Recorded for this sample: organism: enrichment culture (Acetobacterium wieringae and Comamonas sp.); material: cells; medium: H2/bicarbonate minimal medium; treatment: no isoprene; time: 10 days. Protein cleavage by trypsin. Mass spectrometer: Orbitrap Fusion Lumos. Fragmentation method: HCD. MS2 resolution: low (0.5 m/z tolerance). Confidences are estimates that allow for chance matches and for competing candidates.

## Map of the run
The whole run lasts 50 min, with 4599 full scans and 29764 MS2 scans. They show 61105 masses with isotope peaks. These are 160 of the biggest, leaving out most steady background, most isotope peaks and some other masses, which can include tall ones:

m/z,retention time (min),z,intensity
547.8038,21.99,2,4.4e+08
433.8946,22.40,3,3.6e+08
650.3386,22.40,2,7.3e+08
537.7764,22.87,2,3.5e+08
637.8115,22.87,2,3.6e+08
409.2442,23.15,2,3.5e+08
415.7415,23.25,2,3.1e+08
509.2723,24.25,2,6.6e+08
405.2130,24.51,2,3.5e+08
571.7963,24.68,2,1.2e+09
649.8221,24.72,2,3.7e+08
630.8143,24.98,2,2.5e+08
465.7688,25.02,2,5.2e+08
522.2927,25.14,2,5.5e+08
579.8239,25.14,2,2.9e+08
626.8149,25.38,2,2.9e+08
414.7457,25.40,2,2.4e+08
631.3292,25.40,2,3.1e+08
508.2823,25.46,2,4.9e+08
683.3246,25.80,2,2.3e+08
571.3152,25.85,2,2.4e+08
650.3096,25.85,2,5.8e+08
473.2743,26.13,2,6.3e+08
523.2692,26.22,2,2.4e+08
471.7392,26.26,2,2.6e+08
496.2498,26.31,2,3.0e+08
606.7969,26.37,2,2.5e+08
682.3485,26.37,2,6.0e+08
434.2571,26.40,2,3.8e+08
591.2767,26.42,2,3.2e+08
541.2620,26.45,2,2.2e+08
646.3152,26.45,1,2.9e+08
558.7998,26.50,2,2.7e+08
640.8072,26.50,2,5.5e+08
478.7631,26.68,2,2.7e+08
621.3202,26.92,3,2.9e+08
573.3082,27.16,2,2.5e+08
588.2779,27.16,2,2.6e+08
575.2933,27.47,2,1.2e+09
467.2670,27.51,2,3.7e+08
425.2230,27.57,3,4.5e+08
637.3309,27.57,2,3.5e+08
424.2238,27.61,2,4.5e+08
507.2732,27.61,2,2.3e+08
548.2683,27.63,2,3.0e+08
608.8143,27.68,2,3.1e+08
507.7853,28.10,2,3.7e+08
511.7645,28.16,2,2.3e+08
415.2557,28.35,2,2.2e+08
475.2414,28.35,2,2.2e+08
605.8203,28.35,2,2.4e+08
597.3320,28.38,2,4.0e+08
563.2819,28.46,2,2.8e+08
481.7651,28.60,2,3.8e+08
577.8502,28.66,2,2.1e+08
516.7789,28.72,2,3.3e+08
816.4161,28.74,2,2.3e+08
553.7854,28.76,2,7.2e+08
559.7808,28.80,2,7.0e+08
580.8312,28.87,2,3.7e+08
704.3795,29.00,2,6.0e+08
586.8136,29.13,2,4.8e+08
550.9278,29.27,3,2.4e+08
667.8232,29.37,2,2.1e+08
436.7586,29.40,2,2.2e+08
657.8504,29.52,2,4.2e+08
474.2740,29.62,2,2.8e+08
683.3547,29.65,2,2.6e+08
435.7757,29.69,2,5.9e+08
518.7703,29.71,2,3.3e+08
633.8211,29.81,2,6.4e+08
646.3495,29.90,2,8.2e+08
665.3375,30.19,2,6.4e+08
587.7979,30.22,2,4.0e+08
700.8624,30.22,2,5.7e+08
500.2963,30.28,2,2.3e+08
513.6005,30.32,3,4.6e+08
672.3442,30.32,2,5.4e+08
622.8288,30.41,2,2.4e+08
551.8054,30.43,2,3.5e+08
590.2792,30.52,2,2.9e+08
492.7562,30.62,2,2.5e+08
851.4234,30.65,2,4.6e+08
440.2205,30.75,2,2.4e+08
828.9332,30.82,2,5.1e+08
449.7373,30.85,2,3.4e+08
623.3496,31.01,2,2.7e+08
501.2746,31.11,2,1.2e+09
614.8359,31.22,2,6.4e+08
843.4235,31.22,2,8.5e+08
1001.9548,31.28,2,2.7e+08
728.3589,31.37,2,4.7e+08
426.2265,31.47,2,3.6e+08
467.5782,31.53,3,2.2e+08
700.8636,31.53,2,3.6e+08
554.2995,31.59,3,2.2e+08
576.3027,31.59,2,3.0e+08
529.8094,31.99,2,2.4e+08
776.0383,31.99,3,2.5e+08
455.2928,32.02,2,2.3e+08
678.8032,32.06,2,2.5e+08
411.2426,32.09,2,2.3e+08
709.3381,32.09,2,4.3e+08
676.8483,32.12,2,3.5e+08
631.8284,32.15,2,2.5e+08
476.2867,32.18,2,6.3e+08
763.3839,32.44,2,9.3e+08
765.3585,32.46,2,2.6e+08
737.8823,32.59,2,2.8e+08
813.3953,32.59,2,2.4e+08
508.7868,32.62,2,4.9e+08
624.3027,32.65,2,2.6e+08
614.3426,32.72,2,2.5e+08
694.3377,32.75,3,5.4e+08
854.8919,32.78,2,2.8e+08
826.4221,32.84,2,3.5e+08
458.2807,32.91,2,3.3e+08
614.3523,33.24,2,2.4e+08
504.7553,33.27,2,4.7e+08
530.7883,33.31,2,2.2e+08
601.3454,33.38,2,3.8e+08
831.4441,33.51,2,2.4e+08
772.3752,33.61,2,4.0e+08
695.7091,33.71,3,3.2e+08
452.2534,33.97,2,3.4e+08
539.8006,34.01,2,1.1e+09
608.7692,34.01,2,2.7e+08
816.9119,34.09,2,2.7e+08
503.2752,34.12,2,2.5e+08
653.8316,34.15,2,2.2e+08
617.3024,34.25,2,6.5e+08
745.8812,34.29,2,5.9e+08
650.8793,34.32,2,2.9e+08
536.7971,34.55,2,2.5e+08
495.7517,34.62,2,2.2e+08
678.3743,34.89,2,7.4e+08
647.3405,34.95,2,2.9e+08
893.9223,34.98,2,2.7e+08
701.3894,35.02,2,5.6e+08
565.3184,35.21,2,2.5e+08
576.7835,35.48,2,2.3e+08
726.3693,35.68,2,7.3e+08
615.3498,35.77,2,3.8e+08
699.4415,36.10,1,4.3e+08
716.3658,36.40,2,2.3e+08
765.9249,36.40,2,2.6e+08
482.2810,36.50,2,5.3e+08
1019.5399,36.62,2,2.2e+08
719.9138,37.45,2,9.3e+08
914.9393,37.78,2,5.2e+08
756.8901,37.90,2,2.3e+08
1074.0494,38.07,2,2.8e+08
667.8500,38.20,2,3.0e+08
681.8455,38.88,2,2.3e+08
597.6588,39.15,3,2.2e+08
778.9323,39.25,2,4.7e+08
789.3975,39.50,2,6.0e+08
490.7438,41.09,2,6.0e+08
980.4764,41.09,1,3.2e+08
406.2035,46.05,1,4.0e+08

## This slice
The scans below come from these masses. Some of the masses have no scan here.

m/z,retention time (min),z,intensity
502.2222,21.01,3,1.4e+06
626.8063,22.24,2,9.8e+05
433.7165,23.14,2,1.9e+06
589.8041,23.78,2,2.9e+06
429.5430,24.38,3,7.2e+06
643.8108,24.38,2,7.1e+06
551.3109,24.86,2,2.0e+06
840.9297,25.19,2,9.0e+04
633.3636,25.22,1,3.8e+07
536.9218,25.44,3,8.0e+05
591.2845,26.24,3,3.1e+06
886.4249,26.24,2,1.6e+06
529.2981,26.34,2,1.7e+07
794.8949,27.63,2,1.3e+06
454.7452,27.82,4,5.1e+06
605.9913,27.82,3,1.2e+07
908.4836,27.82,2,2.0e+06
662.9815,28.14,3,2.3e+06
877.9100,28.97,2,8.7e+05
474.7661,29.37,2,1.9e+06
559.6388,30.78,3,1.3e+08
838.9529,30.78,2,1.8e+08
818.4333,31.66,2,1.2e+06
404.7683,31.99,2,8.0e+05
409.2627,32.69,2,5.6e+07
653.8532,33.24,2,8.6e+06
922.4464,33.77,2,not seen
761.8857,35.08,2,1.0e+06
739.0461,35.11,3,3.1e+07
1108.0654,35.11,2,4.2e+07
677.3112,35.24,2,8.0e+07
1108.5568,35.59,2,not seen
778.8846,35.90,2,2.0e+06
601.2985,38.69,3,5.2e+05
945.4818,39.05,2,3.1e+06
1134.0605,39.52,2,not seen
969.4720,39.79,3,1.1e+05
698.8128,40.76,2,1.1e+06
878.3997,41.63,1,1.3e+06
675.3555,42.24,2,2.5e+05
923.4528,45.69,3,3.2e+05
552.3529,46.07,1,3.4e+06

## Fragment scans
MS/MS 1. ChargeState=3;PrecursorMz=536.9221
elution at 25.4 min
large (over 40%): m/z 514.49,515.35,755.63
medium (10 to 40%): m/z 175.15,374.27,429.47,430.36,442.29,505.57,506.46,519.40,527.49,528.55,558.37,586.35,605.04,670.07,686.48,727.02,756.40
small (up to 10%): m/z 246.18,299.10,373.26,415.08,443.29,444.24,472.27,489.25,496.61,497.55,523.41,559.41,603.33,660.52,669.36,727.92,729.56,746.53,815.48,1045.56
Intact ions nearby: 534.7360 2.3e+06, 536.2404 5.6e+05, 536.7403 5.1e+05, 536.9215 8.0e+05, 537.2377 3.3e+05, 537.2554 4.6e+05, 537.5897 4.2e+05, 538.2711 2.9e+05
First choice: VGDEYDDEKGAAAIR
P(correct): 0.99
Marked peaks:
- y10-H2O²⁺, 514.49
- y14²⁺, 755.63
- y13²⁺, 727.02
- y6, 558.37
- y11²⁺, 605.04
- y1, 175.15
- y7, 686.48
- y12-H2O²⁺, 660.52
- y10, 1045.56
- y14-H2O²⁺, 746.53
- y10²⁺, 523.41
- y8, 815.48
- a4, 373.26
- y6 13C, 559.41

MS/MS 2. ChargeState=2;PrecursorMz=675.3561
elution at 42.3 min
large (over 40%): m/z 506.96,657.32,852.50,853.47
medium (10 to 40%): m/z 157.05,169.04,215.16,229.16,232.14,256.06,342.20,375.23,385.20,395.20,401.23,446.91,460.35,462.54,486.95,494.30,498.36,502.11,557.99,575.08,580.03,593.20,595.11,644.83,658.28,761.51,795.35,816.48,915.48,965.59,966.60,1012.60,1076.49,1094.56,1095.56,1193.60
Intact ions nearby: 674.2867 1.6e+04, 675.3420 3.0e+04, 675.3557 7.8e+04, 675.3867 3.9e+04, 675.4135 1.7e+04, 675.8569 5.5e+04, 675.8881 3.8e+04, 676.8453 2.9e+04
First choice: (carb)-LVELGSDVVYGR
P(correct): 0.85
Marked peaks:
- y8, 852.50
- y8 13C, 853.47
- y9, 965.59
- b1, 157.05
- b2, 256.06
- y5, 593.20
- y3, 395.20
- y4, 494.30
- b3, 385.20
- y10, 1094.56
- y7, 795.35
- y9 13C, 966.60
- b4, 498.36
- y2-NH3, 215.16
- y10-H2O, 1076.49
- y11, 1193.60
- y2, 232.14

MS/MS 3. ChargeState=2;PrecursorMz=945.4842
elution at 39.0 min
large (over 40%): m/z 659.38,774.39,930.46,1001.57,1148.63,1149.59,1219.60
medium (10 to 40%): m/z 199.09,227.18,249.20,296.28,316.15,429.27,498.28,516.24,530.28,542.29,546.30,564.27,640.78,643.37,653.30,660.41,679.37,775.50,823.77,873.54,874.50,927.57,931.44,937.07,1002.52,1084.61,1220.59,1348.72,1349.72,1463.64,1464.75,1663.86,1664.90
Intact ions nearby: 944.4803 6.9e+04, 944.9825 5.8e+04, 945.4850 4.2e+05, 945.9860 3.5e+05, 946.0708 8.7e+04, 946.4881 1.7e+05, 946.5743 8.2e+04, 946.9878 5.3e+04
First choice: ILSLDEAFAGVDEQNIR
P(correct): 0.70
Next best: IISLDEAFAGVDEQNIR (prob. 0.30)
Marked peaks, assuming the first:
- y8, 930.46
- y9, 1001.57
- y10, 1148.63
- y10 13C, 1149.59
- y11, 1219.60
- y6, 774.39
- y5, 659.38
- y8 13C, 931.44
- y12, 1348.72
- y13, 1463.64
- y9 13C, 1002.52
- y13 13C, 1464.75
- y12 13C, 1349.72
- y15 13C, 1664.90
- a2, 199.09
- y6 13C, 775.50
- y15, 1663.86
- a6, 643.37
- y11 13C, 1220.59
- b3-H2O, 296.28
- y4, 530.28
- y5 13C, 660.41
- b2, 227.18
- y7, 873.54
- b6-H2O, 653.30
- b5, 542.29

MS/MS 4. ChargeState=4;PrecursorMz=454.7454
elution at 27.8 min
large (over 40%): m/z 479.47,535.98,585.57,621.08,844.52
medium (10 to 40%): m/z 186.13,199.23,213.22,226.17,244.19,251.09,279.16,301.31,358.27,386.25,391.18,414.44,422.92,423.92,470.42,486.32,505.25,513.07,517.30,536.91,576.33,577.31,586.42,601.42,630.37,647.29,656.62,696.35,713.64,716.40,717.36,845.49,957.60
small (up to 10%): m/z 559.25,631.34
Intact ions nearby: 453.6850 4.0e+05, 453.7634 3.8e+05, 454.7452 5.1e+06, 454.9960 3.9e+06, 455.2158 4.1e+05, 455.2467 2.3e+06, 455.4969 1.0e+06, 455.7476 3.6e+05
First choice: FDQNAAVLIKDDKNPK
P(correct): 0.99
Marked peaks:
- y9²⁺, 535.98
- y10²⁺, 585.57
- y8²⁺, 479.47
- y11²⁺, 621.08
- y7, 844.52
- b5, 576.33
- y2, 244.19
- y6, 716.40
- y7²⁺, 422.92
- b4, 505.25
- b6-NH3, 630.37
- y7 13C, 845.49
- y5²⁺, 301.31
- y13²⁺, 713.64
- y3, 358.27
- b6, 647.29
- b3, 391.18
- b5 13C, 577.31
- y6 13C, 717.36
- y8, 957.60
- y5, 601.42
- y12²⁺, 656.62
- y2-H2O, 226.17
- y4, 486.32
- b6-NH3 13C, 631.34
- b5-NH3, 559.25

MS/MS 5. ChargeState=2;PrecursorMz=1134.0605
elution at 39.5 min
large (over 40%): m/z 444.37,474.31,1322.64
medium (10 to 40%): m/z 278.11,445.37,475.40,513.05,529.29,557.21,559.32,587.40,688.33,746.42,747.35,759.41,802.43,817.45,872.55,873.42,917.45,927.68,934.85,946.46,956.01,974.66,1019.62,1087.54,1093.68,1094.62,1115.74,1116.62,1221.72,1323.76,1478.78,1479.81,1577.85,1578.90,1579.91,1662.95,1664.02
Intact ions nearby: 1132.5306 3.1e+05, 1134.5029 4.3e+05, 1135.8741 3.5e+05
First choice: VISGGPMM(ox)GVTQFETEIPVMK
P(correct): 0.50
Next best: VISGGPM(ox)MGVTQFETEIPVMK (prob. 0.45)
Marked peaks, assuming the first:
- y4, 474.31
- y11, 1322.64
- y11 13C, 1323.76
- y5, 587.40
- y9, 1093.68
- y2, 278.11
- y7, 817.45
- y16²⁺, 927.68
- y4 13C, 475.40
- y9 13C, 1094.62
- y13, 1478.78
- y10, 1221.72
- y8, 946.46
- y13 13C, 1479.81
- a10, 917.45
- y17²⁺, 956.01

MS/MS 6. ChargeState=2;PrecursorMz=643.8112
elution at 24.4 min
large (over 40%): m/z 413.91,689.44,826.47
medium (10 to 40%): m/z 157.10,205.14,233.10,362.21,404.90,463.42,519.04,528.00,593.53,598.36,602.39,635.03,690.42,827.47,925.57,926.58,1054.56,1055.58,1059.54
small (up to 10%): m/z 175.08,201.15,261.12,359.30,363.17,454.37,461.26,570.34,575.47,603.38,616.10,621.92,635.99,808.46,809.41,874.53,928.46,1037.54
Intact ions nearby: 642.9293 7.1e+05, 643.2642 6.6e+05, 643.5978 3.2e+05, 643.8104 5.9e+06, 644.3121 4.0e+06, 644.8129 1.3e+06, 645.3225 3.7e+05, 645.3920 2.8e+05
First choice: TMEVHSNEIAR
P(correct): 0.99
Marked peaks:
- y7, 826.47
- y6, 689.44
- y7²⁺, 413.91
- y7 13C, 827.47
- b3, 362.21
- y9, 1054.56
- y8, 925.57
- a2, 205.14
- b2, 233.10
- p-H2O²⁺, 635.03
- y6 13C, 690.42
- y9²⁺, 528.00
- y8²⁺, 463.42
- y9-H2O²⁺, 519.04
- y9 13C, 1055.58
- y10²⁺, 593.53
- y7-H2O²⁺, 404.90
- y1-H2O, 157.10
- y8 13C, 926.58
- y5, 602.39
- b5, 598.36
- y1, 175.08
- a5, 570.34
- y8-H2O²⁺, 454.37
- y7-NH3, 809.41
- y3, 359.30
- b4, 461.26
- y7-H2O, 808.46
- b3 13C, 363.17
- y5 13C, 603.38
- y9-NH3, 1037.54
- b8, 928.46

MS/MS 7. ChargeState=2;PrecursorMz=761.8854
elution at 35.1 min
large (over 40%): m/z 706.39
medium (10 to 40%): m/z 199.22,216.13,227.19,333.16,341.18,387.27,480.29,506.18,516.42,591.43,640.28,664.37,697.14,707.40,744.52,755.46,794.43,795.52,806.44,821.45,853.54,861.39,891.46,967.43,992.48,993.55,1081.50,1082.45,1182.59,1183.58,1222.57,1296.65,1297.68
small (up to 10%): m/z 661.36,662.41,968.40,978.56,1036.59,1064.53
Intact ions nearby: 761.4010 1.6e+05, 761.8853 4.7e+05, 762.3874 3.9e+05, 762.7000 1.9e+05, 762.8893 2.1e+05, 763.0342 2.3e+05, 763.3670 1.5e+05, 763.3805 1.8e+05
First choice: LLNTNNFPEFTGR
P(correct): 0.99
Marked peaks:
- y6, 706.39
- y6 13C, 707.40
- y7, 853.54
- y10, 1182.59
- y8, 967.43
- a2, 199.22
- y9, 1081.50
- y11, 1296.65
- y11 13C, 1297.68
- y10 13C, 1183.58
- b2, 227.19
- y4, 480.29
- y9 13C, 1082.45
- b3, 341.18
- y3, 333.16
- y8 13C, 968.40
- y9-NH3, 1064.53

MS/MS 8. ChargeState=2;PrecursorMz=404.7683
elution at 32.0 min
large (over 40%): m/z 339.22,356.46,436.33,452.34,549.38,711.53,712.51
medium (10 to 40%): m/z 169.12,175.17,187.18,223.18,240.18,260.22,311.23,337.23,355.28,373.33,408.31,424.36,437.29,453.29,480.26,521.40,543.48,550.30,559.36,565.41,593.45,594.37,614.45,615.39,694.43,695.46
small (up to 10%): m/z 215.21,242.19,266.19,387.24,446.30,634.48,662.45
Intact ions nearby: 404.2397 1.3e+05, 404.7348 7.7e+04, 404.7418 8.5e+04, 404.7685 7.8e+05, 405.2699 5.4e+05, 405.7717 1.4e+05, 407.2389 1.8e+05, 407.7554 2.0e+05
First choice: PPAAVLLK
P(correct): 0.99
Marked peaks:
- y7, 711.53
- y7²⁺, 356.46
- b6, 549.38
- b5, 436.33
- y7 13C, 712.51
- y6, 614.45
- b4, 337.23
- b6 13C, 550.30
- y5, 543.48
- y2, 260.22
- a6, 521.40
- y3, 373.33
- y6 13C, 615.39
- b5 13C, 437.29
- a5, 408.31
- y3-H2O, 355.28
- b7, 662.45
- a7, 634.48
- b3, 266.19
- y2-H2O, 242.19

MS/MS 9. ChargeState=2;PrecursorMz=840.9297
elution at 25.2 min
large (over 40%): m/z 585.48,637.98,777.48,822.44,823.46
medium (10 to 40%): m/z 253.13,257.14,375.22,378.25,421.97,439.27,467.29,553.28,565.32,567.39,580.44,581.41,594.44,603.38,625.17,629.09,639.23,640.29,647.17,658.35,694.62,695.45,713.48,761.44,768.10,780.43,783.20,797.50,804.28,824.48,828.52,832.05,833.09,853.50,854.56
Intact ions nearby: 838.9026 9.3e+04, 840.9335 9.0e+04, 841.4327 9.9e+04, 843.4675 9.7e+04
First choice: LRPEEIDHNTSIEK
P(correct): 0.40
Marked peaks:
- b13²⁺, 768.10
- p-H2O²⁺, 832.05
- b7, 853.50
- y7, 828.52
- b5, 625.17
- b2-NH3, 253.13
- b7 13C, 854.56

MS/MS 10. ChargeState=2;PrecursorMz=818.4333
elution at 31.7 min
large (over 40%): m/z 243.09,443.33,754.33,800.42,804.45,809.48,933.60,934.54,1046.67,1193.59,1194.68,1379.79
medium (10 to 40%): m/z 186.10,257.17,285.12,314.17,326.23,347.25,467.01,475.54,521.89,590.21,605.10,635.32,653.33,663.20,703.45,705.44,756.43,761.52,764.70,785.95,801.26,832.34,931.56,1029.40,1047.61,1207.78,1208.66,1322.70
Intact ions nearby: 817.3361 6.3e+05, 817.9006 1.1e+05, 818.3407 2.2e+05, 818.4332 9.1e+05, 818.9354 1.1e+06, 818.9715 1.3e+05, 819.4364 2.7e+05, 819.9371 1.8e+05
First choice: AGKGEFIEVTEQSLK
P(correct): 0.99
Marked peaks:
- y8, 933.60
- y10, 1193.59
- p-H2O²⁺, 809.48
- y10 13C, 1194.68
- y9, 1046.67
- y7, 804.45
- b5, 443.33
- y8 13C, 934.54
- y12, 1379.79
- y13²⁺, 754.33
- b4, 314.17
- y4, 475.54
- y11, 1322.70
- y6, 705.44
- b7, 703.45
- b9, 931.56
- y9 13C, 1047.61
- b6, 590.21
- y3, 347.25
- b8, 832.34
- b3, 257.17

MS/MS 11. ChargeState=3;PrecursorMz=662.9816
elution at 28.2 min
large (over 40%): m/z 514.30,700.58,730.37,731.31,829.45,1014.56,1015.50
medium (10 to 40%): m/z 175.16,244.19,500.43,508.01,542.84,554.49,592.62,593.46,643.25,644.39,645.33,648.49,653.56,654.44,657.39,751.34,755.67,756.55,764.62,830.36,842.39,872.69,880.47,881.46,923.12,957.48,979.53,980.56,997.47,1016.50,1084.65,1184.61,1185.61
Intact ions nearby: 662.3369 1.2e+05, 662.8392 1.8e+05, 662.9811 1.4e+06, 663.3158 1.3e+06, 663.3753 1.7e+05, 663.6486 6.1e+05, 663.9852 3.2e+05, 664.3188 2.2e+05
First choice: AATSEQSQGIGQVSEAMHR
P(correct): 0.99
Marked peaks:
- y6, 730.37
- y9, 1014.56
- y7, 829.45
- y13²⁺, 700.58
- y6 13C, 731.31
- y9 13C, 1015.50
- y4, 514.30
- y11, 1184.61
- y17²⁺, 923.12
- y16²⁺, 872.69
- y5, 643.25
- y7 13C, 830.36
- y14²⁺, 764.62
- y9²⁺, 508.01
- y11 13C, 1185.61
- b9-H2O, 842.39
- y8, 957.48
- y9-NH3, 997.47
- b3, 244.19
- y1, 175.16

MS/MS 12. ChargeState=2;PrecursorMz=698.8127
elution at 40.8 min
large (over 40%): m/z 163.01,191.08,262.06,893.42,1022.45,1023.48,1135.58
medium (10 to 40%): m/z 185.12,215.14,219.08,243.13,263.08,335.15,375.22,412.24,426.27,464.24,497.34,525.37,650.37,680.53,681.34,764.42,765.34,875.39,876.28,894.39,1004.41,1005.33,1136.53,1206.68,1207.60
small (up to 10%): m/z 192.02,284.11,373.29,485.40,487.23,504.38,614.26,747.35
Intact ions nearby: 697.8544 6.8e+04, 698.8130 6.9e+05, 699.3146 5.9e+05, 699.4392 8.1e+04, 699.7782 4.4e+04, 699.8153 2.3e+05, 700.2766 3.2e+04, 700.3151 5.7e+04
First choice: (carb)-FALEENWEGMK
P(correct): 0.90
Marked peaks:
- y8, 1022.45
- b2, 262.06
- b1, 191.08
- y7, 893.42
- y9, 1135.58
- y8 13C, 1023.48
- a1, 163.01
- y7 13C, 894.39
- y6, 764.42
- y10, 1206.68
- y9 13C, 1136.53
- y3, 335.15
- y5, 650.37
- y4, 464.24
- b3, 375.22
- y10 13C, 1207.60
- y8-H2O, 1004.41
- y7-H2O, 875.39
- y8-H2O 13C, 1005.33
- y6 13C, 765.34
- b4-NH3, 487.23
- b6, 747.35
- b4, 504.38

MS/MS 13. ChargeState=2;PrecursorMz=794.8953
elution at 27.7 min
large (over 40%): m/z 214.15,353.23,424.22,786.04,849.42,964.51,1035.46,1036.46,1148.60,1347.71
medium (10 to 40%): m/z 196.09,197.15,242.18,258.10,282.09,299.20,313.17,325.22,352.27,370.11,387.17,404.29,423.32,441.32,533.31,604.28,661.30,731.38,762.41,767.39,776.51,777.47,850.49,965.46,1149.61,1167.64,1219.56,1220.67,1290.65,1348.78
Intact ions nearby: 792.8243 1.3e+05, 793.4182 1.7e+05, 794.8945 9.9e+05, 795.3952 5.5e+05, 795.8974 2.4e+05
First choice: QIGAAIADSTGAEQEK
P(correct): 0.99
Marked peaks:
- y10, 1035.46
- p-H2O²⁺, 786.04
- b4-NH3, 353.23
- y10 13C, 1036.46
- a2, 214.15
- b5-NH3, 424.22
- y14, 1347.71
- y11, 1148.60
- y9, 964.51
- y8, 849.42
- y14 13C, 1348.78
- y12, 1219.56
- y11 13C, 1149.61
- y12 13C, 1220.67
- y6, 661.30
- y7, 762.41
- b3-NH3, 282.09
- b2, 242.18
- b4-H2O, 352.27
- y9 13C, 965.46
- y3-NH3, 387.17
- y4, 533.31
- y8 13C, 850.49
- b5-H2O, 423.32
- b4, 370.11
- b3, 299.20
- y3, 404.29
- b5, 441.32
- y5, 604.28
- y13, 1290.65
- b13-H2O, 1167.64
- y2-H2O, 258.10

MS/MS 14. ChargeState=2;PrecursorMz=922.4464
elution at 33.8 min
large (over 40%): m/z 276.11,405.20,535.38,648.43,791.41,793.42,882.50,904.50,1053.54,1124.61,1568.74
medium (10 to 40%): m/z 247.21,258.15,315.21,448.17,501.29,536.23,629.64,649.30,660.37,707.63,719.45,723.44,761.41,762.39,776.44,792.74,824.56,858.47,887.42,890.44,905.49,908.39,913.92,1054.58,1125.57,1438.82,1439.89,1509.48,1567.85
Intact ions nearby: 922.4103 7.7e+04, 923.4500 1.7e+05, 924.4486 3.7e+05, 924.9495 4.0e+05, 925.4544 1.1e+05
First choice: FKEANEAYEILSDADK isolated at M+1
P(correct): 0.99
Marked peaks:
- y6, 648.43
- y5, 535.38
- y10, 1124.61
- y9, 1053.54
- b3, 405.20
- b2, 276.11
- b14²⁺, 791.41
- y10 13C, 1125.57
- y14, 1567.85
- y9 13C, 1054.58
- y4, 448.17
- a7, 762.39
- y8, 890.44
- y7, 761.41
- b2-H2O, 258.15
- y5 13C, 536.23
- y13, 1438.82
- y6 13C, 649.30
- b6, 719.45
- p-NH3²⁺, 913.92
- y3-H2O, 315.21

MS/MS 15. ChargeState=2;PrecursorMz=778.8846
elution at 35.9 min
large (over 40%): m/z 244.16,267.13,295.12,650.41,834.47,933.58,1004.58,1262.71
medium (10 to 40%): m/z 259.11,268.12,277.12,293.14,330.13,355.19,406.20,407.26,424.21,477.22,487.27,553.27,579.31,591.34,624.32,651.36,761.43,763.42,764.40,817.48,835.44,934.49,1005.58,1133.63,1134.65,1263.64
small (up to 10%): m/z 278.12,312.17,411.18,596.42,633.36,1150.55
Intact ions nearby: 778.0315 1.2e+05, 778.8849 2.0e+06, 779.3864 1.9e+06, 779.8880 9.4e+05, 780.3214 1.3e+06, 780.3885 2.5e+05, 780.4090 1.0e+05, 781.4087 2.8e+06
First choice: FFEEAVALYNEPK
P(correct): 0.99
Marked peaks:
- y7, 834.47
- a2, 267.13
- y8, 933.58
- y5, 650.41
- y9, 1004.58
- y11, 1262.71
- y2, 244.16
- b2, 295.12
- y10, 1133.63
- y11 13C, 1263.64
- y6, 763.42
- y7 13C, 835.44
- y9 13C, 1005.58
- y4, 487.27
- b2-H2O, 277.12
- y3-H2O, 355.19
- y8 13C, 934.49
- y10 13C, 1134.65
- b3-H2O, 406.20
- b3, 424.21
- y6 13C, 764.40
- b5, 624.32
- y5 13C, 651.36
- b4, 553.27
- y7-NH3, 817.48
- y5-NH3, 633.36

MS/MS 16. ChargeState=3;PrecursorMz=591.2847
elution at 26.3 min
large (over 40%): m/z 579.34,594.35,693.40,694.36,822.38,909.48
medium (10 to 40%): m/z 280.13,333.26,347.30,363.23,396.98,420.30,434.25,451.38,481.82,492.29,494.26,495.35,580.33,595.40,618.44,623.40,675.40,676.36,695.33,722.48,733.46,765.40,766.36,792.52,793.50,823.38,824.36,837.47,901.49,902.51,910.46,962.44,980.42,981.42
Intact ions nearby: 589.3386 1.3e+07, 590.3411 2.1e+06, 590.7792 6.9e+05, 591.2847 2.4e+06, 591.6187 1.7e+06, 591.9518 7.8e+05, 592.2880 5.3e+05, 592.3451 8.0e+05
First choice: QGHTAVVVASGADSEMGR
P(correct): 0.99
Marked peaks:
- y6, 694.36
- b7, 693.40
- y9, 909.48
- y8, 822.38
- y5, 579.34
- b6, 594.35
- y10, 980.42
- y7, 765.40
- b8, 792.52
- y9 13C, 910.46
- y6-H2O or b7-NH3, 676.36
- y10 13C, 981.42
- y6 13C, 695.33
- b7²⁺, 347.30
- y8 13C, 823.38
- b8²⁺, 396.98
- b5 or b11-H2O²⁺, 495.35
- y5 13C, 580.33
- y4, 492.29
- y10-H2O²⁺, 481.82
- b8 13C, 793.50
- y3, 363.23
- y7 13C, 766.36
- y10-H2O, 962.44
- b6 13C, 595.40

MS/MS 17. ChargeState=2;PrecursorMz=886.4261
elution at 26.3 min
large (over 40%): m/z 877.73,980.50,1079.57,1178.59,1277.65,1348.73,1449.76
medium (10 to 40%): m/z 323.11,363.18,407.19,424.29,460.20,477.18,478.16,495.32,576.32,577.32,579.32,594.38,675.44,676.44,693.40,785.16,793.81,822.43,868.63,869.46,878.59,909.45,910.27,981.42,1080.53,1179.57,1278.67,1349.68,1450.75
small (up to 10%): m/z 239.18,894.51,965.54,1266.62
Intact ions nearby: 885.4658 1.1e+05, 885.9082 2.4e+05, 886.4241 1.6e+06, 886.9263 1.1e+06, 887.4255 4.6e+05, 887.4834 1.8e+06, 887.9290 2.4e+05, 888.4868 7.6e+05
Same neutral mass as scan 16, in a different charge state and at about the same time. Shared peaks include that scan's b6, b7, y3, y5, y8, y9 and y10.
First choice: QGHTAVVVASGADSEMGR
P(correct): 0.99
Marked peaks:
- y12, 1178.59
- p-H2O²⁺, 877.73
- y11, 1079.57
- y10, 980.50
- y13, 1277.65
- y14, 1348.73
- y15, 1449.76
- y14 13C, 1349.68
- y12 13C, 1179.57
- y5, 579.32
- y9, 909.45
- b6-NH3, 577.32
- y13 13C, 1278.67
- y15 13C, 1450.75
- b6, 594.38
- b5-NH3, 478.16
- y16-H2O²⁺, 785.16
- y11 13C, 1080.53
- b3, 323.11
- y10 13C, 981.42
- b5, 495.32
- b7-H2O, 675.44
- y8, 822.43
- b4-NH3, 407.19
- b7, 693.40
- y3, 363.18
- y16²⁺, 793.81
- b5-H2O, 477.18
- b6-H2O, 576.32
- y9 13C, 910.27
- b4, 424.29

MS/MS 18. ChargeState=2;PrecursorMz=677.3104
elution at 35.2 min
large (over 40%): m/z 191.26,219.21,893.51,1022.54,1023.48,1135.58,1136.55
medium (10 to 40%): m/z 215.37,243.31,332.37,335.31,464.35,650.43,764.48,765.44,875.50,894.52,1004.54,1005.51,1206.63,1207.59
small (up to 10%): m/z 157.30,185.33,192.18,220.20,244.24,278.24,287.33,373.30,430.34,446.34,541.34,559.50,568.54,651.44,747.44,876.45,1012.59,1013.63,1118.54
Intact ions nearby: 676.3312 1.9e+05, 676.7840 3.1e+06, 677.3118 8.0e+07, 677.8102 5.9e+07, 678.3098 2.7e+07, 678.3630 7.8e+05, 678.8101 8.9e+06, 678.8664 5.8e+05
Compared with scan 12, the neutral mass is about 43.00 Da lighter. Shared peaks include scan 12's y3, y4, y5, y6, y7, y8, y9 and y10. Moved by the same mass: that scan's b2 to 219.21, b3 to 332.37.
First choice: FALEENWEGMK
P(correct): 0.99
Marked peaks:
- y8, 1022.54
- y9, 1135.58
- y7, 893.51
- b2, 219.21
- a2, 191.26
- y8 13C, 1023.48
- y9 13C, 1136.55
- y6, 764.48
- y7 13C, 894.52
- y10, 1206.63
- y3, 335.31
- y4, 464.35
- y5, 650.43
- y8-H2O, 1004.54
- y6 13C, 765.44
- y7-H2O, 875.50
- b3, 332.37
- y9-H2O²⁺, 559.50
- y6-NH3, 747.44
- y4-H2O, 446.34
- y5 13C, 651.44
- y9²⁺, 568.54
- y9-NH3, 1118.54
- y2, 278.24

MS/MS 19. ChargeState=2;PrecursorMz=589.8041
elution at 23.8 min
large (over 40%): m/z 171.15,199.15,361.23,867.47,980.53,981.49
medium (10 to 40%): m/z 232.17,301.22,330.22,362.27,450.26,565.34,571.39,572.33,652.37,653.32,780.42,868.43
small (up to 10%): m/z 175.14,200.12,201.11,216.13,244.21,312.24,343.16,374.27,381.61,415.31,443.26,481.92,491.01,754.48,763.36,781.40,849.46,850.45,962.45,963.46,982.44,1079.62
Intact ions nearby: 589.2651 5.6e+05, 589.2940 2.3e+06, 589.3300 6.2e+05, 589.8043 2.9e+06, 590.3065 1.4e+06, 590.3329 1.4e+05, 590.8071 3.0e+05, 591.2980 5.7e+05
First choice: VVLSQSDSSTR
P(correct): 0.99
Marked peaks:
- y9, 980.53
- y8, 867.47
- y9 13C, 981.49
- a2, 171.15
- b2, 199.15
- y6, 652.37
- y8 13C, 868.43
- y7, 780.42
- y4, 450.26
- y5, 565.34
- y6 13C, 653.32
- y7 13C, 781.40
- y9²⁺, 491.01
- b3, 312.24
- y1, 175.14
- y10, 1079.62
- y7-NH3, 763.36
- y8-NH3, 850.45
- y9-H2O, 962.45
- y9-H2O²⁺, 481.92
- y8-H2O, 849.46

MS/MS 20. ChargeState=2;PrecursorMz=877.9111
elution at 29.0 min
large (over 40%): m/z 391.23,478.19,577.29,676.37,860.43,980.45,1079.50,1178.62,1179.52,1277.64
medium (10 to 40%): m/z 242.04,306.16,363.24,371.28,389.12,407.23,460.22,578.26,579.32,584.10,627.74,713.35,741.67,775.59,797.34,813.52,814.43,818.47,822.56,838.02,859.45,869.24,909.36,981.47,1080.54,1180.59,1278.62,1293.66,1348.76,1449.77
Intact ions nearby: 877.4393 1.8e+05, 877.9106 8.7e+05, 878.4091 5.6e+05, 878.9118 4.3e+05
Compared with scan 16, this peptide measures about 17.02 Da lighter. Shared peaks include that scan's y3, y5, y9 and y10. Moved by the same mass: that scan's b6 to 577.29, b7 to 676.37, b8 to 775.59.
First choice: (pyro)-QGHTAVVVASGADSEMGR
P(correct): 0.99
Marked peaks:
- y12, 1178.62
- b6, 577.29
- y11, 1079.50
- y10, 980.45
- b5, 478.19
- y13, 1277.64
- b7, 676.37
- y12 13C, 1179.52
- y11 13C, 1080.54
- y13 13C, 1278.62
- p-H2O²⁺, 869.24
- y5, 579.32
- y14, 1348.76
- y9, 909.36
- b8, 775.59
- b5-H2O, 460.22
- b4, 407.23
- b3, 306.16
- y17²⁺ or y8, 822.56
- a9, 818.47
- b4-H2O, 389.12
- y10 13C, 981.47
- b6 13C, 578.26
- y3, 363.24
- y15, 1449.77

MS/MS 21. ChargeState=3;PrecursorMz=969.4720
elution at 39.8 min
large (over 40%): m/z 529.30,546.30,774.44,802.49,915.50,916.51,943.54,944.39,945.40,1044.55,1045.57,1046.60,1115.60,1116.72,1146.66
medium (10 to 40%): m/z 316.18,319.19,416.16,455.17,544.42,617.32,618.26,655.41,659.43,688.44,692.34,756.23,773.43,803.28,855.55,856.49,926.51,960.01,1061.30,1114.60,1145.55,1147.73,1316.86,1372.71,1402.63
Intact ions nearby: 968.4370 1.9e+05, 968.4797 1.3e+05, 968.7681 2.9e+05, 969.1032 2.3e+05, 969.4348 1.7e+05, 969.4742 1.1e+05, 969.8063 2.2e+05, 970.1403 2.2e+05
First choice: TGDAAIYGSSAEEGAQLAVAEINAAGGIDGK
P(correct): 0.90
Marked peaks:
- y11, 1044.55
- y12, 1115.60
- b6, 529.30
- y6, 546.30
- y10, 915.50
- y12 13C, 1116.72
- y9, 802.49
- y8, 688.44
- b24²⁺, 1145.55
- y3, 319.19
- b7, 692.34
- y7, 617.32
- b5, 416.16

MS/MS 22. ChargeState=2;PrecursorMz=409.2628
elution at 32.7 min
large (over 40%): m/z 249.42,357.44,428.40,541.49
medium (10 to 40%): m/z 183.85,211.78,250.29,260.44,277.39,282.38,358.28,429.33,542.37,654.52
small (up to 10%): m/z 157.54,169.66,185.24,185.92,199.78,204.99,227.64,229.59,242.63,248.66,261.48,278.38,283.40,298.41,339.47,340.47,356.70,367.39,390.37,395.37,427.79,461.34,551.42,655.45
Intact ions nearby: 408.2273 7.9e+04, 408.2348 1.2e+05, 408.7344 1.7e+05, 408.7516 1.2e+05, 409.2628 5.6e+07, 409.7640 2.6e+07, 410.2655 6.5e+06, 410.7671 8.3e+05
First choice: unknown

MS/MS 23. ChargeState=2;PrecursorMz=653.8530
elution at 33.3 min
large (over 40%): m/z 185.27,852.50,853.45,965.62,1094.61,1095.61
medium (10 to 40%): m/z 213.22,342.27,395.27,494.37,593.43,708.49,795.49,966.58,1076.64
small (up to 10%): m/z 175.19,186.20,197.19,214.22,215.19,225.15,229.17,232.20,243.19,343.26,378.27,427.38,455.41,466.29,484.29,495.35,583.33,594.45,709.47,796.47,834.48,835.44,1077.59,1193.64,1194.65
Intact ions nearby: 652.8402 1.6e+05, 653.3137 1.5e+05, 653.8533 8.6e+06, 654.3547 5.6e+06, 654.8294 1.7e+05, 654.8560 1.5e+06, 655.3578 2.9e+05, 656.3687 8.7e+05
Against scan 2, the neutral mass is about 43.01 Da lighter. Recurring here: that scan's y2, y3, y5, y7, y8, y9, y10 and y11. Moved by the same mass: that scan's b2 to 213.22, b3 to 342.27, b4 to 455.41.
First choice: LVELGSDVVYGR
P(correct): 0.99
Marked peaks:
- y8, 852.50
- y10, 1094.61
- y9, 965.62
- a2, 185.27
- y10 13C, 1095.61
- y8 13C, 853.45
- b2, 213.22
- b3, 342.27
- y5, 593.43
- y9 13C, 966.58
- y7, 795.49
- y4 or b5-H2O, 494.37
- y3, 395.27
- y10-H2O, 1076.64
- y6, 708.49
- y2-NH3, 215.19
- y7 13C, 796.47
- y5 13C, 594.45
- y2, 232.20
- y11, 1193.64
- a5, 484.29
- y6 13C, 709.47
- y8-H2O, 834.48
- y11 13C, 1194.65
- y1, 175.19
- y3-NH3, 378.27
- a4, 427.38
- b4, 455.41

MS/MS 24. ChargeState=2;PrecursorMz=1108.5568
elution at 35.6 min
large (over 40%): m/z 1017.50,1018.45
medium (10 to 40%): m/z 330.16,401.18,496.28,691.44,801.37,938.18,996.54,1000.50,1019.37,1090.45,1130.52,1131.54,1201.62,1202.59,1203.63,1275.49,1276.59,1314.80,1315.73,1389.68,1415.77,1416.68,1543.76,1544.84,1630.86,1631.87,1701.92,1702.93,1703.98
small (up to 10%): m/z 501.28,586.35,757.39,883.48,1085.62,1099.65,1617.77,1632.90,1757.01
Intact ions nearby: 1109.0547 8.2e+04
First choice: TLDAIASGATIAIPN(deam)DTTNEAR
P(correct): 0.70
Next best: TLDAIASGATIAIPNDTTN(deam)EAR (prob. 0.15)
Marked peaks, assuming the first:
- b4, 401.18
- y13, 1416.68
- y6, 691.44
- y15, 1544.84
- y9-H2O, 1000.50
- b3, 330.16
- b11-H2O, 996.54
- b5-H2O, 496.28
- p-H2O²⁺, 1099.65
- b10-H2O, 883.48
- b12, 1085.62

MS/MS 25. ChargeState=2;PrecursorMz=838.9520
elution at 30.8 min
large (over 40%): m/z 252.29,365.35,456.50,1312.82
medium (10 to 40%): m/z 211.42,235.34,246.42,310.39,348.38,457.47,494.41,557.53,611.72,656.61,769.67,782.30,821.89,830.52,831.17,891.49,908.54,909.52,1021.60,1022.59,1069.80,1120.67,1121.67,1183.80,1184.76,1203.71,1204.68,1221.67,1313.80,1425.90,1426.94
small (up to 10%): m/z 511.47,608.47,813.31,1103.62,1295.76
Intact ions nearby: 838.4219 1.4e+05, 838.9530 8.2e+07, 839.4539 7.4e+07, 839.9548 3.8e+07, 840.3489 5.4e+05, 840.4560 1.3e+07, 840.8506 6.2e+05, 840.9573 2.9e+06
First choice: NHIENGQDIVTPLVK
P(correct): 0.99
Marked peaks:
- b2, 252.29
- y4, 456.50
- y12, 1312.82
- b3, 365.35
- y13, 1425.90
- b2-NH3, 235.34
- y5, 557.53
- b8, 908.54
- y12 13C, 1313.80
- y13 13C, 1426.94
- b9, 1021.60
- y11, 1183.80
- b11-H2O, 1203.71
- b10, 1120.67
- y2, 246.42
- b11, 1221.67
- y14²⁺, 782.30
- b4, 494.41
- y10, 1069.80
- y4 13C, 457.47
- b11²⁺, 611.72
- y6, 656.61
- b8-NH3, 891.49
- b8 13C, 909.52
- y11 13C, 1184.76
- y7, 769.67
- b9 13C, 1022.59
- b10 13C, 1121.67
- b3-NH3, 348.38
- b9²⁺, 511.47
- b10-NH3, 1103.62
- b5, 608.47
- y12-NH3, 1295.76

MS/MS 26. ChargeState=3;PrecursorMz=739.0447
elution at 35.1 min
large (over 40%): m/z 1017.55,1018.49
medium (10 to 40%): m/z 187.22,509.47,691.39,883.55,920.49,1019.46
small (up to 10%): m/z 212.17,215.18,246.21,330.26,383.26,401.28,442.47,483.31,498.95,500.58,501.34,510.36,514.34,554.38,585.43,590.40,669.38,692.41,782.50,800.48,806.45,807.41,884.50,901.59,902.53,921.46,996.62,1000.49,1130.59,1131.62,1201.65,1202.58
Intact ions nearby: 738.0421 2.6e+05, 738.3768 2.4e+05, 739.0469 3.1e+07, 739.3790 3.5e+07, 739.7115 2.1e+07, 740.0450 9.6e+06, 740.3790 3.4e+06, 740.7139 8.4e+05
First choice: TLDAIASGATIAIPNDTTNEAR
P(correct): 0.99
Marked peaks:
- y9, 1017.55
- y9 13C, 1018.49
- y9²⁺, 509.47
- y8, 920.49
- a2, 187.22
- y6, 691.39
- b10-H2O, 883.55
- y11, 1201.65
- y7, 806.45
- y10, 1130.59
- b4, 401.28
- b10, 901.59
- b11-H2O²⁺, 498.95
- b2, 215.18
- b3, 330.26
- y8 13C, 921.46
- b9-H2O, 782.50
- y9-NH3, 1000.49
- b10-H2O 13C, 884.50
- y11 13C, 1202.58
- b9, 800.48
- y10 13C, 1131.62
- y5, 590.40
- y7 13C, 807.41
- y2, 246.21
- b6, 585.43
- b11-H2O, 996.62
- b4-H2O, 383.26
- y6 13C, 692.41
- b5, 514.34

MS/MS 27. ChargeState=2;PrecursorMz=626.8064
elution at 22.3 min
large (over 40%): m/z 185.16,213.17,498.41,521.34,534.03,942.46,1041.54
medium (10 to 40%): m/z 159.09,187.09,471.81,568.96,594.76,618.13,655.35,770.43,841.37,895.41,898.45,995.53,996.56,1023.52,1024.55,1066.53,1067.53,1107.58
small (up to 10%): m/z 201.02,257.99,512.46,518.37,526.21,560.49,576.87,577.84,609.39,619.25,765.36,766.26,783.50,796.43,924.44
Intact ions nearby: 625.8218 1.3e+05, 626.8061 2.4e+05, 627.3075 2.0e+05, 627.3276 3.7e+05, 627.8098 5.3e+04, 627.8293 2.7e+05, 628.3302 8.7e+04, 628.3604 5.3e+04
First choice: SVAPDKEYTDK
P(correct): 0.99
Marked peaks:
- y9²⁺, 534.03
- y8²⁺, 498.41
- y8, 995.53
- a2, 159.09
- b2, 187.09
- y9, 1066.53
- y5, 655.35
- y8 13C, 996.56
- y9 13C, 1067.53
- p-H2O²⁺, 618.13
- y7, 898.45
- y6-NH3, 766.26
- y6-H2O, 765.36
- y6, 783.50
- y4, 526.21

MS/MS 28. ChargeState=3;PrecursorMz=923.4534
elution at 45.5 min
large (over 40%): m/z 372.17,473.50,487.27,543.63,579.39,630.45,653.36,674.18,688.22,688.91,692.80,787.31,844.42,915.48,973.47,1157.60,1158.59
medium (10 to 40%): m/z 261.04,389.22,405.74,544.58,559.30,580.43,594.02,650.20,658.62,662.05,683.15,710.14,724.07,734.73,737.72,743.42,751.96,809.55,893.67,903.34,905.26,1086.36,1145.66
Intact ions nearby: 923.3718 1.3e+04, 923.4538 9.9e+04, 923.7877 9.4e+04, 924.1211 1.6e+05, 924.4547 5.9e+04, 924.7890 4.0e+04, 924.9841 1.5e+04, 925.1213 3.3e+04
First choice: FPDPAANPYLAFAALM(ox)M(ox)AGLDGIQNK
P(correct): 0.90
Marked peaks:
- b11, 1157.60
- y7, 787.31
- b13²⁺, 688.22
- y9, 915.48
- y6, 674.18
- b9, 973.47
- b11 13C, 1158.59
- y8, 844.42
- y5, 559.30
- b10, 1086.36
- y2, 261.04
- b14²⁺, 724.07
- y3, 389.22
- y12²⁺, 662.05
- b8²⁺, 405.74

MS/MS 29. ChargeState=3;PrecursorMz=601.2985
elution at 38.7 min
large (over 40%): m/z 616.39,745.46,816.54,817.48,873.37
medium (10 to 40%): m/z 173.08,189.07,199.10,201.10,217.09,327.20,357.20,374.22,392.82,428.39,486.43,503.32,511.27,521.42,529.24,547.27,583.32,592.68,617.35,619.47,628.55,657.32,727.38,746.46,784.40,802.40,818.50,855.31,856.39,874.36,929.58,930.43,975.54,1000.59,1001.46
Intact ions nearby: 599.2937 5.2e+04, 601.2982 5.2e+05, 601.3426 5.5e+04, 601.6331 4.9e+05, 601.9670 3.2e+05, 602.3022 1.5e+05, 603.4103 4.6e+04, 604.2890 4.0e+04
First choice: DTQSDPGTALAELENLK
P(correct): 0.99
Marked peaks:
- y7, 816.54
- y6, 745.46
- b9, 873.37
- y7 13C, 817.48
- y5, 616.39
- y8, 929.58
- y6 13C, 746.46
- b2-H2O, 199.10
- y4, 503.32
- b9-H2O²⁺, 428.39
- y12-H2O²⁺, 619.47
- b9 13C, 874.36
- b3-H2O, 327.20
- b8, 802.40
- y9, 1000.59
- b5, 547.27
- y3-NH3, 357.20
- y15-H2O²⁺ or b8-H2O, 784.40
- y3, 374.22
- y5 13C, 617.35
- y12²⁺, 628.55
- a2, 189.07
- b2, 217.09
- y8 13C, 930.43
- b8-H2O²⁺, 392.82
- b5-H2O or b11²⁺, 529.24
- y6-H2O, 727.38
- y9 13C, 1001.46

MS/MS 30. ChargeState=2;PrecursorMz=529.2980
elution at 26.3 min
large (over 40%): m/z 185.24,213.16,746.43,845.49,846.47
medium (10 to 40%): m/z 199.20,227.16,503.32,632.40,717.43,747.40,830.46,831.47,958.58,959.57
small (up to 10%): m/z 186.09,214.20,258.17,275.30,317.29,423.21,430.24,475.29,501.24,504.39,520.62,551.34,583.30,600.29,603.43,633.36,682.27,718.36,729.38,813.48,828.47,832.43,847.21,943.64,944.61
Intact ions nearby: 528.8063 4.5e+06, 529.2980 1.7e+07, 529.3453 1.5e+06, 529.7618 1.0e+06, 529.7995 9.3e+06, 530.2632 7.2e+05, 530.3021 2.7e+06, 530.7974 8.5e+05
First choice: VLVNEGEAVK
P(correct): 0.99
Marked peaks:
- y8, 845.49
- y7, 746.43
- a2, 185.24
- b2, 213.16
- y8 13C, 846.47
- y7 13C, 747.40
- y9, 958.58
- y5, 503.32
- y6, 632.40
- y9 13C, 959.57
- y8²⁺, 423.21
- y7-NH3, 729.38
- y3, 317.29
- y8-NH3, 828.47
- y6 13C, 633.36
- y5 13C, 504.39

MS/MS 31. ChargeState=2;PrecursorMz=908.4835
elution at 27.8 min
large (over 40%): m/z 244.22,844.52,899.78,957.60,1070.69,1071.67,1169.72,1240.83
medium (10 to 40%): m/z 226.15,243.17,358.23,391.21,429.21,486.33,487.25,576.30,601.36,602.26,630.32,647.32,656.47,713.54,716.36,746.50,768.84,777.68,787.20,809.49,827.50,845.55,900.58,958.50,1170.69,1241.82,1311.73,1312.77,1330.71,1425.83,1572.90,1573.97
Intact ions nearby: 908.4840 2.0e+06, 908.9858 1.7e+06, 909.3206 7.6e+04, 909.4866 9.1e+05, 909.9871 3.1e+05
Same neutral mass as scan 4, at another charge and at about the same time. The peaks in common include that scan's y3, y4, y5, y6, y7, y8, y12²⁺ and y13²⁺.
First choice: FDQNAAVLIKDDKNPK
P(correct): 0.99
Marked peaks:
- y9, 1070.69
- y7, 844.52
- y10, 1169.72
- y11, 1240.83
- y2, 244.22
- y8, 957.60
- y9 13C, 1071.67
- p-H2O²⁺, 899.78
- y4, 486.33
- y6, 716.36
- y11 13C, 1241.82
- y14²⁺, 777.68
- b5, 576.30
- y3, 358.23
- y10 13C, 1170.69
- y5, 601.36
- y12, 1311.73
- y8 13C, 958.50
- b6, 647.32
- y13²⁺, 713.54
- b14, 1572.90
- b7, 746.50
- y7-NH3, 827.50
- b6-NH3, 630.32
- y2-H2O, 226.15
- y13, 1425.83
- b14²⁺, 787.20
- y7 13C, 845.55
- b12, 1330.71
- y12 13C, 1312.77
- y12²⁺, 656.47
- b3, 391.21
- b14 13C, 1573.97

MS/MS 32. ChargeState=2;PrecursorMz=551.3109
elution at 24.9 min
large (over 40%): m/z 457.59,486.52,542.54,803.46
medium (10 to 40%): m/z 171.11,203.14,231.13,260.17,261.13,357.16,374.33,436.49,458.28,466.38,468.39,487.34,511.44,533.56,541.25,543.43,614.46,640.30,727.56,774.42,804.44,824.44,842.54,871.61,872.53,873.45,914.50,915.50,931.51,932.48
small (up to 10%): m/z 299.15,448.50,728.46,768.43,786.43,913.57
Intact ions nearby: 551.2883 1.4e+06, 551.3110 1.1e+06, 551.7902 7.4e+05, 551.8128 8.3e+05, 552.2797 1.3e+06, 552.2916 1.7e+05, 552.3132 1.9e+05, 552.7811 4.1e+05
First choice: ETGSIKPELK
P(correct): 0.99
Marked peaks:
- p-H2O²⁺, 542.54
- y4, 486.52
- y8, 871.61
- y4 13C, 487.34
- y2 or a3, 260.17
- y5, 614.46
- b8-H2O, 824.44
- y8²⁺, 436.49
- y8 13C, 872.53
- a2, 203.14
- b4-H2O, 357.16
- b2, 231.13
- b8, 842.54
- y6, 727.56
- y4-H2O, 468.39

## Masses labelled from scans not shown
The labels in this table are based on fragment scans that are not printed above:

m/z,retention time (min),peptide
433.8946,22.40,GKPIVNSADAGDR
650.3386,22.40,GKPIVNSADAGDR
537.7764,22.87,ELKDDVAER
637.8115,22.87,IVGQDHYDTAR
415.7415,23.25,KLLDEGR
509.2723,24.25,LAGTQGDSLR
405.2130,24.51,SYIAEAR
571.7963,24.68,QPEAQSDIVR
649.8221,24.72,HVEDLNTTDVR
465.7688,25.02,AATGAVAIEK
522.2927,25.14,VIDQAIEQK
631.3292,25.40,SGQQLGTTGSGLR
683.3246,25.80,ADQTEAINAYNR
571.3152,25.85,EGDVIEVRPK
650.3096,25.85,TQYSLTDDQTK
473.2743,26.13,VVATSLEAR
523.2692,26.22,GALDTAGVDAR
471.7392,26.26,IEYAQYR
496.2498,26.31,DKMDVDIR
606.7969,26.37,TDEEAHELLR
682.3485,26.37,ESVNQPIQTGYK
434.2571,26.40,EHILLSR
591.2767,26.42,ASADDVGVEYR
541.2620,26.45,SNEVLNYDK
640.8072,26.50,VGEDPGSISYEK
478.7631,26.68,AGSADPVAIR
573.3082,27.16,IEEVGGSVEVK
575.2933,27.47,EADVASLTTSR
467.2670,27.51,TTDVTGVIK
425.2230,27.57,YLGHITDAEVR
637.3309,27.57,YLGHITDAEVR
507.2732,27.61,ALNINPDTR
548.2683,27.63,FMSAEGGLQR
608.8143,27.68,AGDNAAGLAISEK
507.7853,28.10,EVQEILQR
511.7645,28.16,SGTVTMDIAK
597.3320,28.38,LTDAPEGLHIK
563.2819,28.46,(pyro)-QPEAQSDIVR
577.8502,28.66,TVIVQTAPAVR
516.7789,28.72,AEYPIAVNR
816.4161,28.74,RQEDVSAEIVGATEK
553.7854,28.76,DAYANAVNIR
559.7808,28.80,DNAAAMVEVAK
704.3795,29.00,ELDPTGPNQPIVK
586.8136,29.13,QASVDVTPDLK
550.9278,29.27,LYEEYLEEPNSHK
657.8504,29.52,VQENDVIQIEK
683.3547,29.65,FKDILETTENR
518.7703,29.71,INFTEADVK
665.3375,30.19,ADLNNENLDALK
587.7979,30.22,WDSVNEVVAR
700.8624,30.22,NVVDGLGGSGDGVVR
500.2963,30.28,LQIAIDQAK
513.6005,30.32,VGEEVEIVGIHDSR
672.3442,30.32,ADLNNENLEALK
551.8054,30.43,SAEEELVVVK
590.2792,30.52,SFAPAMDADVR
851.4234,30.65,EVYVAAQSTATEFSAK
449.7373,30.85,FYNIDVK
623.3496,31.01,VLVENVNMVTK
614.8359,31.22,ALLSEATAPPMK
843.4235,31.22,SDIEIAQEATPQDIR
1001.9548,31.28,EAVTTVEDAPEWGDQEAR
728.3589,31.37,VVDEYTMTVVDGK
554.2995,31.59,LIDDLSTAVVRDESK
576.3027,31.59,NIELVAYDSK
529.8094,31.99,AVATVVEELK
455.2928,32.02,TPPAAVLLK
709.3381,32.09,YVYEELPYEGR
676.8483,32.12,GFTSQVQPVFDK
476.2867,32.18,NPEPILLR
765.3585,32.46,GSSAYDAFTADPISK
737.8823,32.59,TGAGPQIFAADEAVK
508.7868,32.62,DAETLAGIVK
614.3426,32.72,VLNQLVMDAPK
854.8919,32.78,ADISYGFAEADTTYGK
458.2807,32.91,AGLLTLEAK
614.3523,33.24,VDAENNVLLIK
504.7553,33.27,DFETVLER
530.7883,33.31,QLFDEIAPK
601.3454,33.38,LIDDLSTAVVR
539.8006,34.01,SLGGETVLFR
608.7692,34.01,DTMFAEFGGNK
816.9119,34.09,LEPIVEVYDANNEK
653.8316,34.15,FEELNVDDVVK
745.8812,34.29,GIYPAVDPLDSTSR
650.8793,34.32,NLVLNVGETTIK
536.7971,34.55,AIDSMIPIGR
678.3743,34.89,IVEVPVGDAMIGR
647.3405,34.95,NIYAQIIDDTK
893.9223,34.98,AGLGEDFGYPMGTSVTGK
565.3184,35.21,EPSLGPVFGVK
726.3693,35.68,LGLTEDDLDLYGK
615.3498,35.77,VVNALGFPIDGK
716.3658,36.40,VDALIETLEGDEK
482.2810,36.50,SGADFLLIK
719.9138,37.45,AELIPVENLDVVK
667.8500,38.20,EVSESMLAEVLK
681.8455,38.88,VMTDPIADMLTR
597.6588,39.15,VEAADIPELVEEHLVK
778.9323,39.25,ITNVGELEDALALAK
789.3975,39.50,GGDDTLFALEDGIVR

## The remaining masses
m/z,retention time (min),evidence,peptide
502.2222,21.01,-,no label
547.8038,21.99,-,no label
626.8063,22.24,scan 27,SVAPDKEYTDK
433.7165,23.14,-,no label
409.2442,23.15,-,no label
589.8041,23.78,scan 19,VVLSQSDSSTR
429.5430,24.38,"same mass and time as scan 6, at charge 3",TMEVHSNEIAR
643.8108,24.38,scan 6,TMEVHSNEIAR
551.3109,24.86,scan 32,ETGSIKPELK
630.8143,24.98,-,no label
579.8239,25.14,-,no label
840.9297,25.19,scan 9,LRPEEIDHNTSIEK (only a guess)
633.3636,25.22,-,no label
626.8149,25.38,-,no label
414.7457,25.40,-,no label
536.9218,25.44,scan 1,VGDEYDDEKGAAAIR
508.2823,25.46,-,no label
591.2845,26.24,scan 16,QGHTAVVVASGADSEMGR
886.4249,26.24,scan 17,QGHTAVVVASGADSEMGR
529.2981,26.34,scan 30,VLVNEGEAVK
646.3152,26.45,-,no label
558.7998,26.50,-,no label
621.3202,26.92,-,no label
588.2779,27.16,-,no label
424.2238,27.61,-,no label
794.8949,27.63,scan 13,QIGAAIADSTGAEQEK
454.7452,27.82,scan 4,FDQNAAVLIKDDKNPK
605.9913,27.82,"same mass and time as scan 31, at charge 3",FDQNAAVLIKDDKNPK
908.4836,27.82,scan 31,FDQNAAVLIKDDKNPK
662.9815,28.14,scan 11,AATSEQSQGIGQVSEAMHR
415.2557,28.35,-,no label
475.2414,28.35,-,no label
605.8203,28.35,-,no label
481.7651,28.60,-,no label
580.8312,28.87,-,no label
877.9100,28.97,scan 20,(pyro)-QGHTAVVVASGADSEMGR
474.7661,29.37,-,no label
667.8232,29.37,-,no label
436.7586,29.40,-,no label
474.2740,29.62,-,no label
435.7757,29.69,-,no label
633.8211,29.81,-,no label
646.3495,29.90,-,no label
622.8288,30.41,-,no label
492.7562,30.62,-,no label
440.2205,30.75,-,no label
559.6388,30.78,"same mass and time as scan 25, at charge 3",NHIENGQDIVTPLVK
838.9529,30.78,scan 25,NHIENGQDIVTPLVK
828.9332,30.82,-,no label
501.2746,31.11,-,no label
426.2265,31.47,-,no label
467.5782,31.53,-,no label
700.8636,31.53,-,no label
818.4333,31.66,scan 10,AGKGEFIEVTEQSLK
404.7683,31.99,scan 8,PPAAVLLK
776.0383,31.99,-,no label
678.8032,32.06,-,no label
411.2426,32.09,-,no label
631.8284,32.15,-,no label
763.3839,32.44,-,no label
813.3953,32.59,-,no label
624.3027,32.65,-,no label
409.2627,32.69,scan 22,no label
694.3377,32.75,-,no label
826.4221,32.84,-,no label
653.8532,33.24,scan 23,LVELGSDVVYGR
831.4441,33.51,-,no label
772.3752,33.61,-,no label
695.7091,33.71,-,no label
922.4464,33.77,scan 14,FKEANEAYEILSDADK isolated at M+1
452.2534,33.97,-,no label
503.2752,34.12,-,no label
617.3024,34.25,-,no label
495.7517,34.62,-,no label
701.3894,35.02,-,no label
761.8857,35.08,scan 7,LLNTNNFPEFTGR
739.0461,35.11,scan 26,TLDAIASGATIAIPNDTTNEAR
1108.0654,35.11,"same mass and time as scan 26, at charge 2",TLDAIASGATIAIPNDTTNEAR
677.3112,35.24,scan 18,FALEENWEGMK
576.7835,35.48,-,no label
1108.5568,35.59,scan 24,TLDAIASGATIAIPN(deam)DTTNEAR (site uncertain)
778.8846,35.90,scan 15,FFEEAVALYNEPK
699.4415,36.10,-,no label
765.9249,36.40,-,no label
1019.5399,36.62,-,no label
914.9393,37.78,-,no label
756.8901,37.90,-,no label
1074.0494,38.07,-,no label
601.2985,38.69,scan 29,DTQSDPGTALAELENLK
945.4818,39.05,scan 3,ILSLDEAFAGVDEQNIR (I or L uncertain)
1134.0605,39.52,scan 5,VISGGPMM(ox)GVTQFETEIPVMK (site uncertain)
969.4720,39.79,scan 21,TGDAAIYGSSAEEGAQLAVAEINAAGGIDGK
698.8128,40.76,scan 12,(carb)-FALEENWEGMK
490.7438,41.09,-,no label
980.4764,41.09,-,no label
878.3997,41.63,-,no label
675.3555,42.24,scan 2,(carb)-LVELGSDVVYGR
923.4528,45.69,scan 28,FPDPAANPYLAFAALM(ox)M(ox)AGLDGIQNK
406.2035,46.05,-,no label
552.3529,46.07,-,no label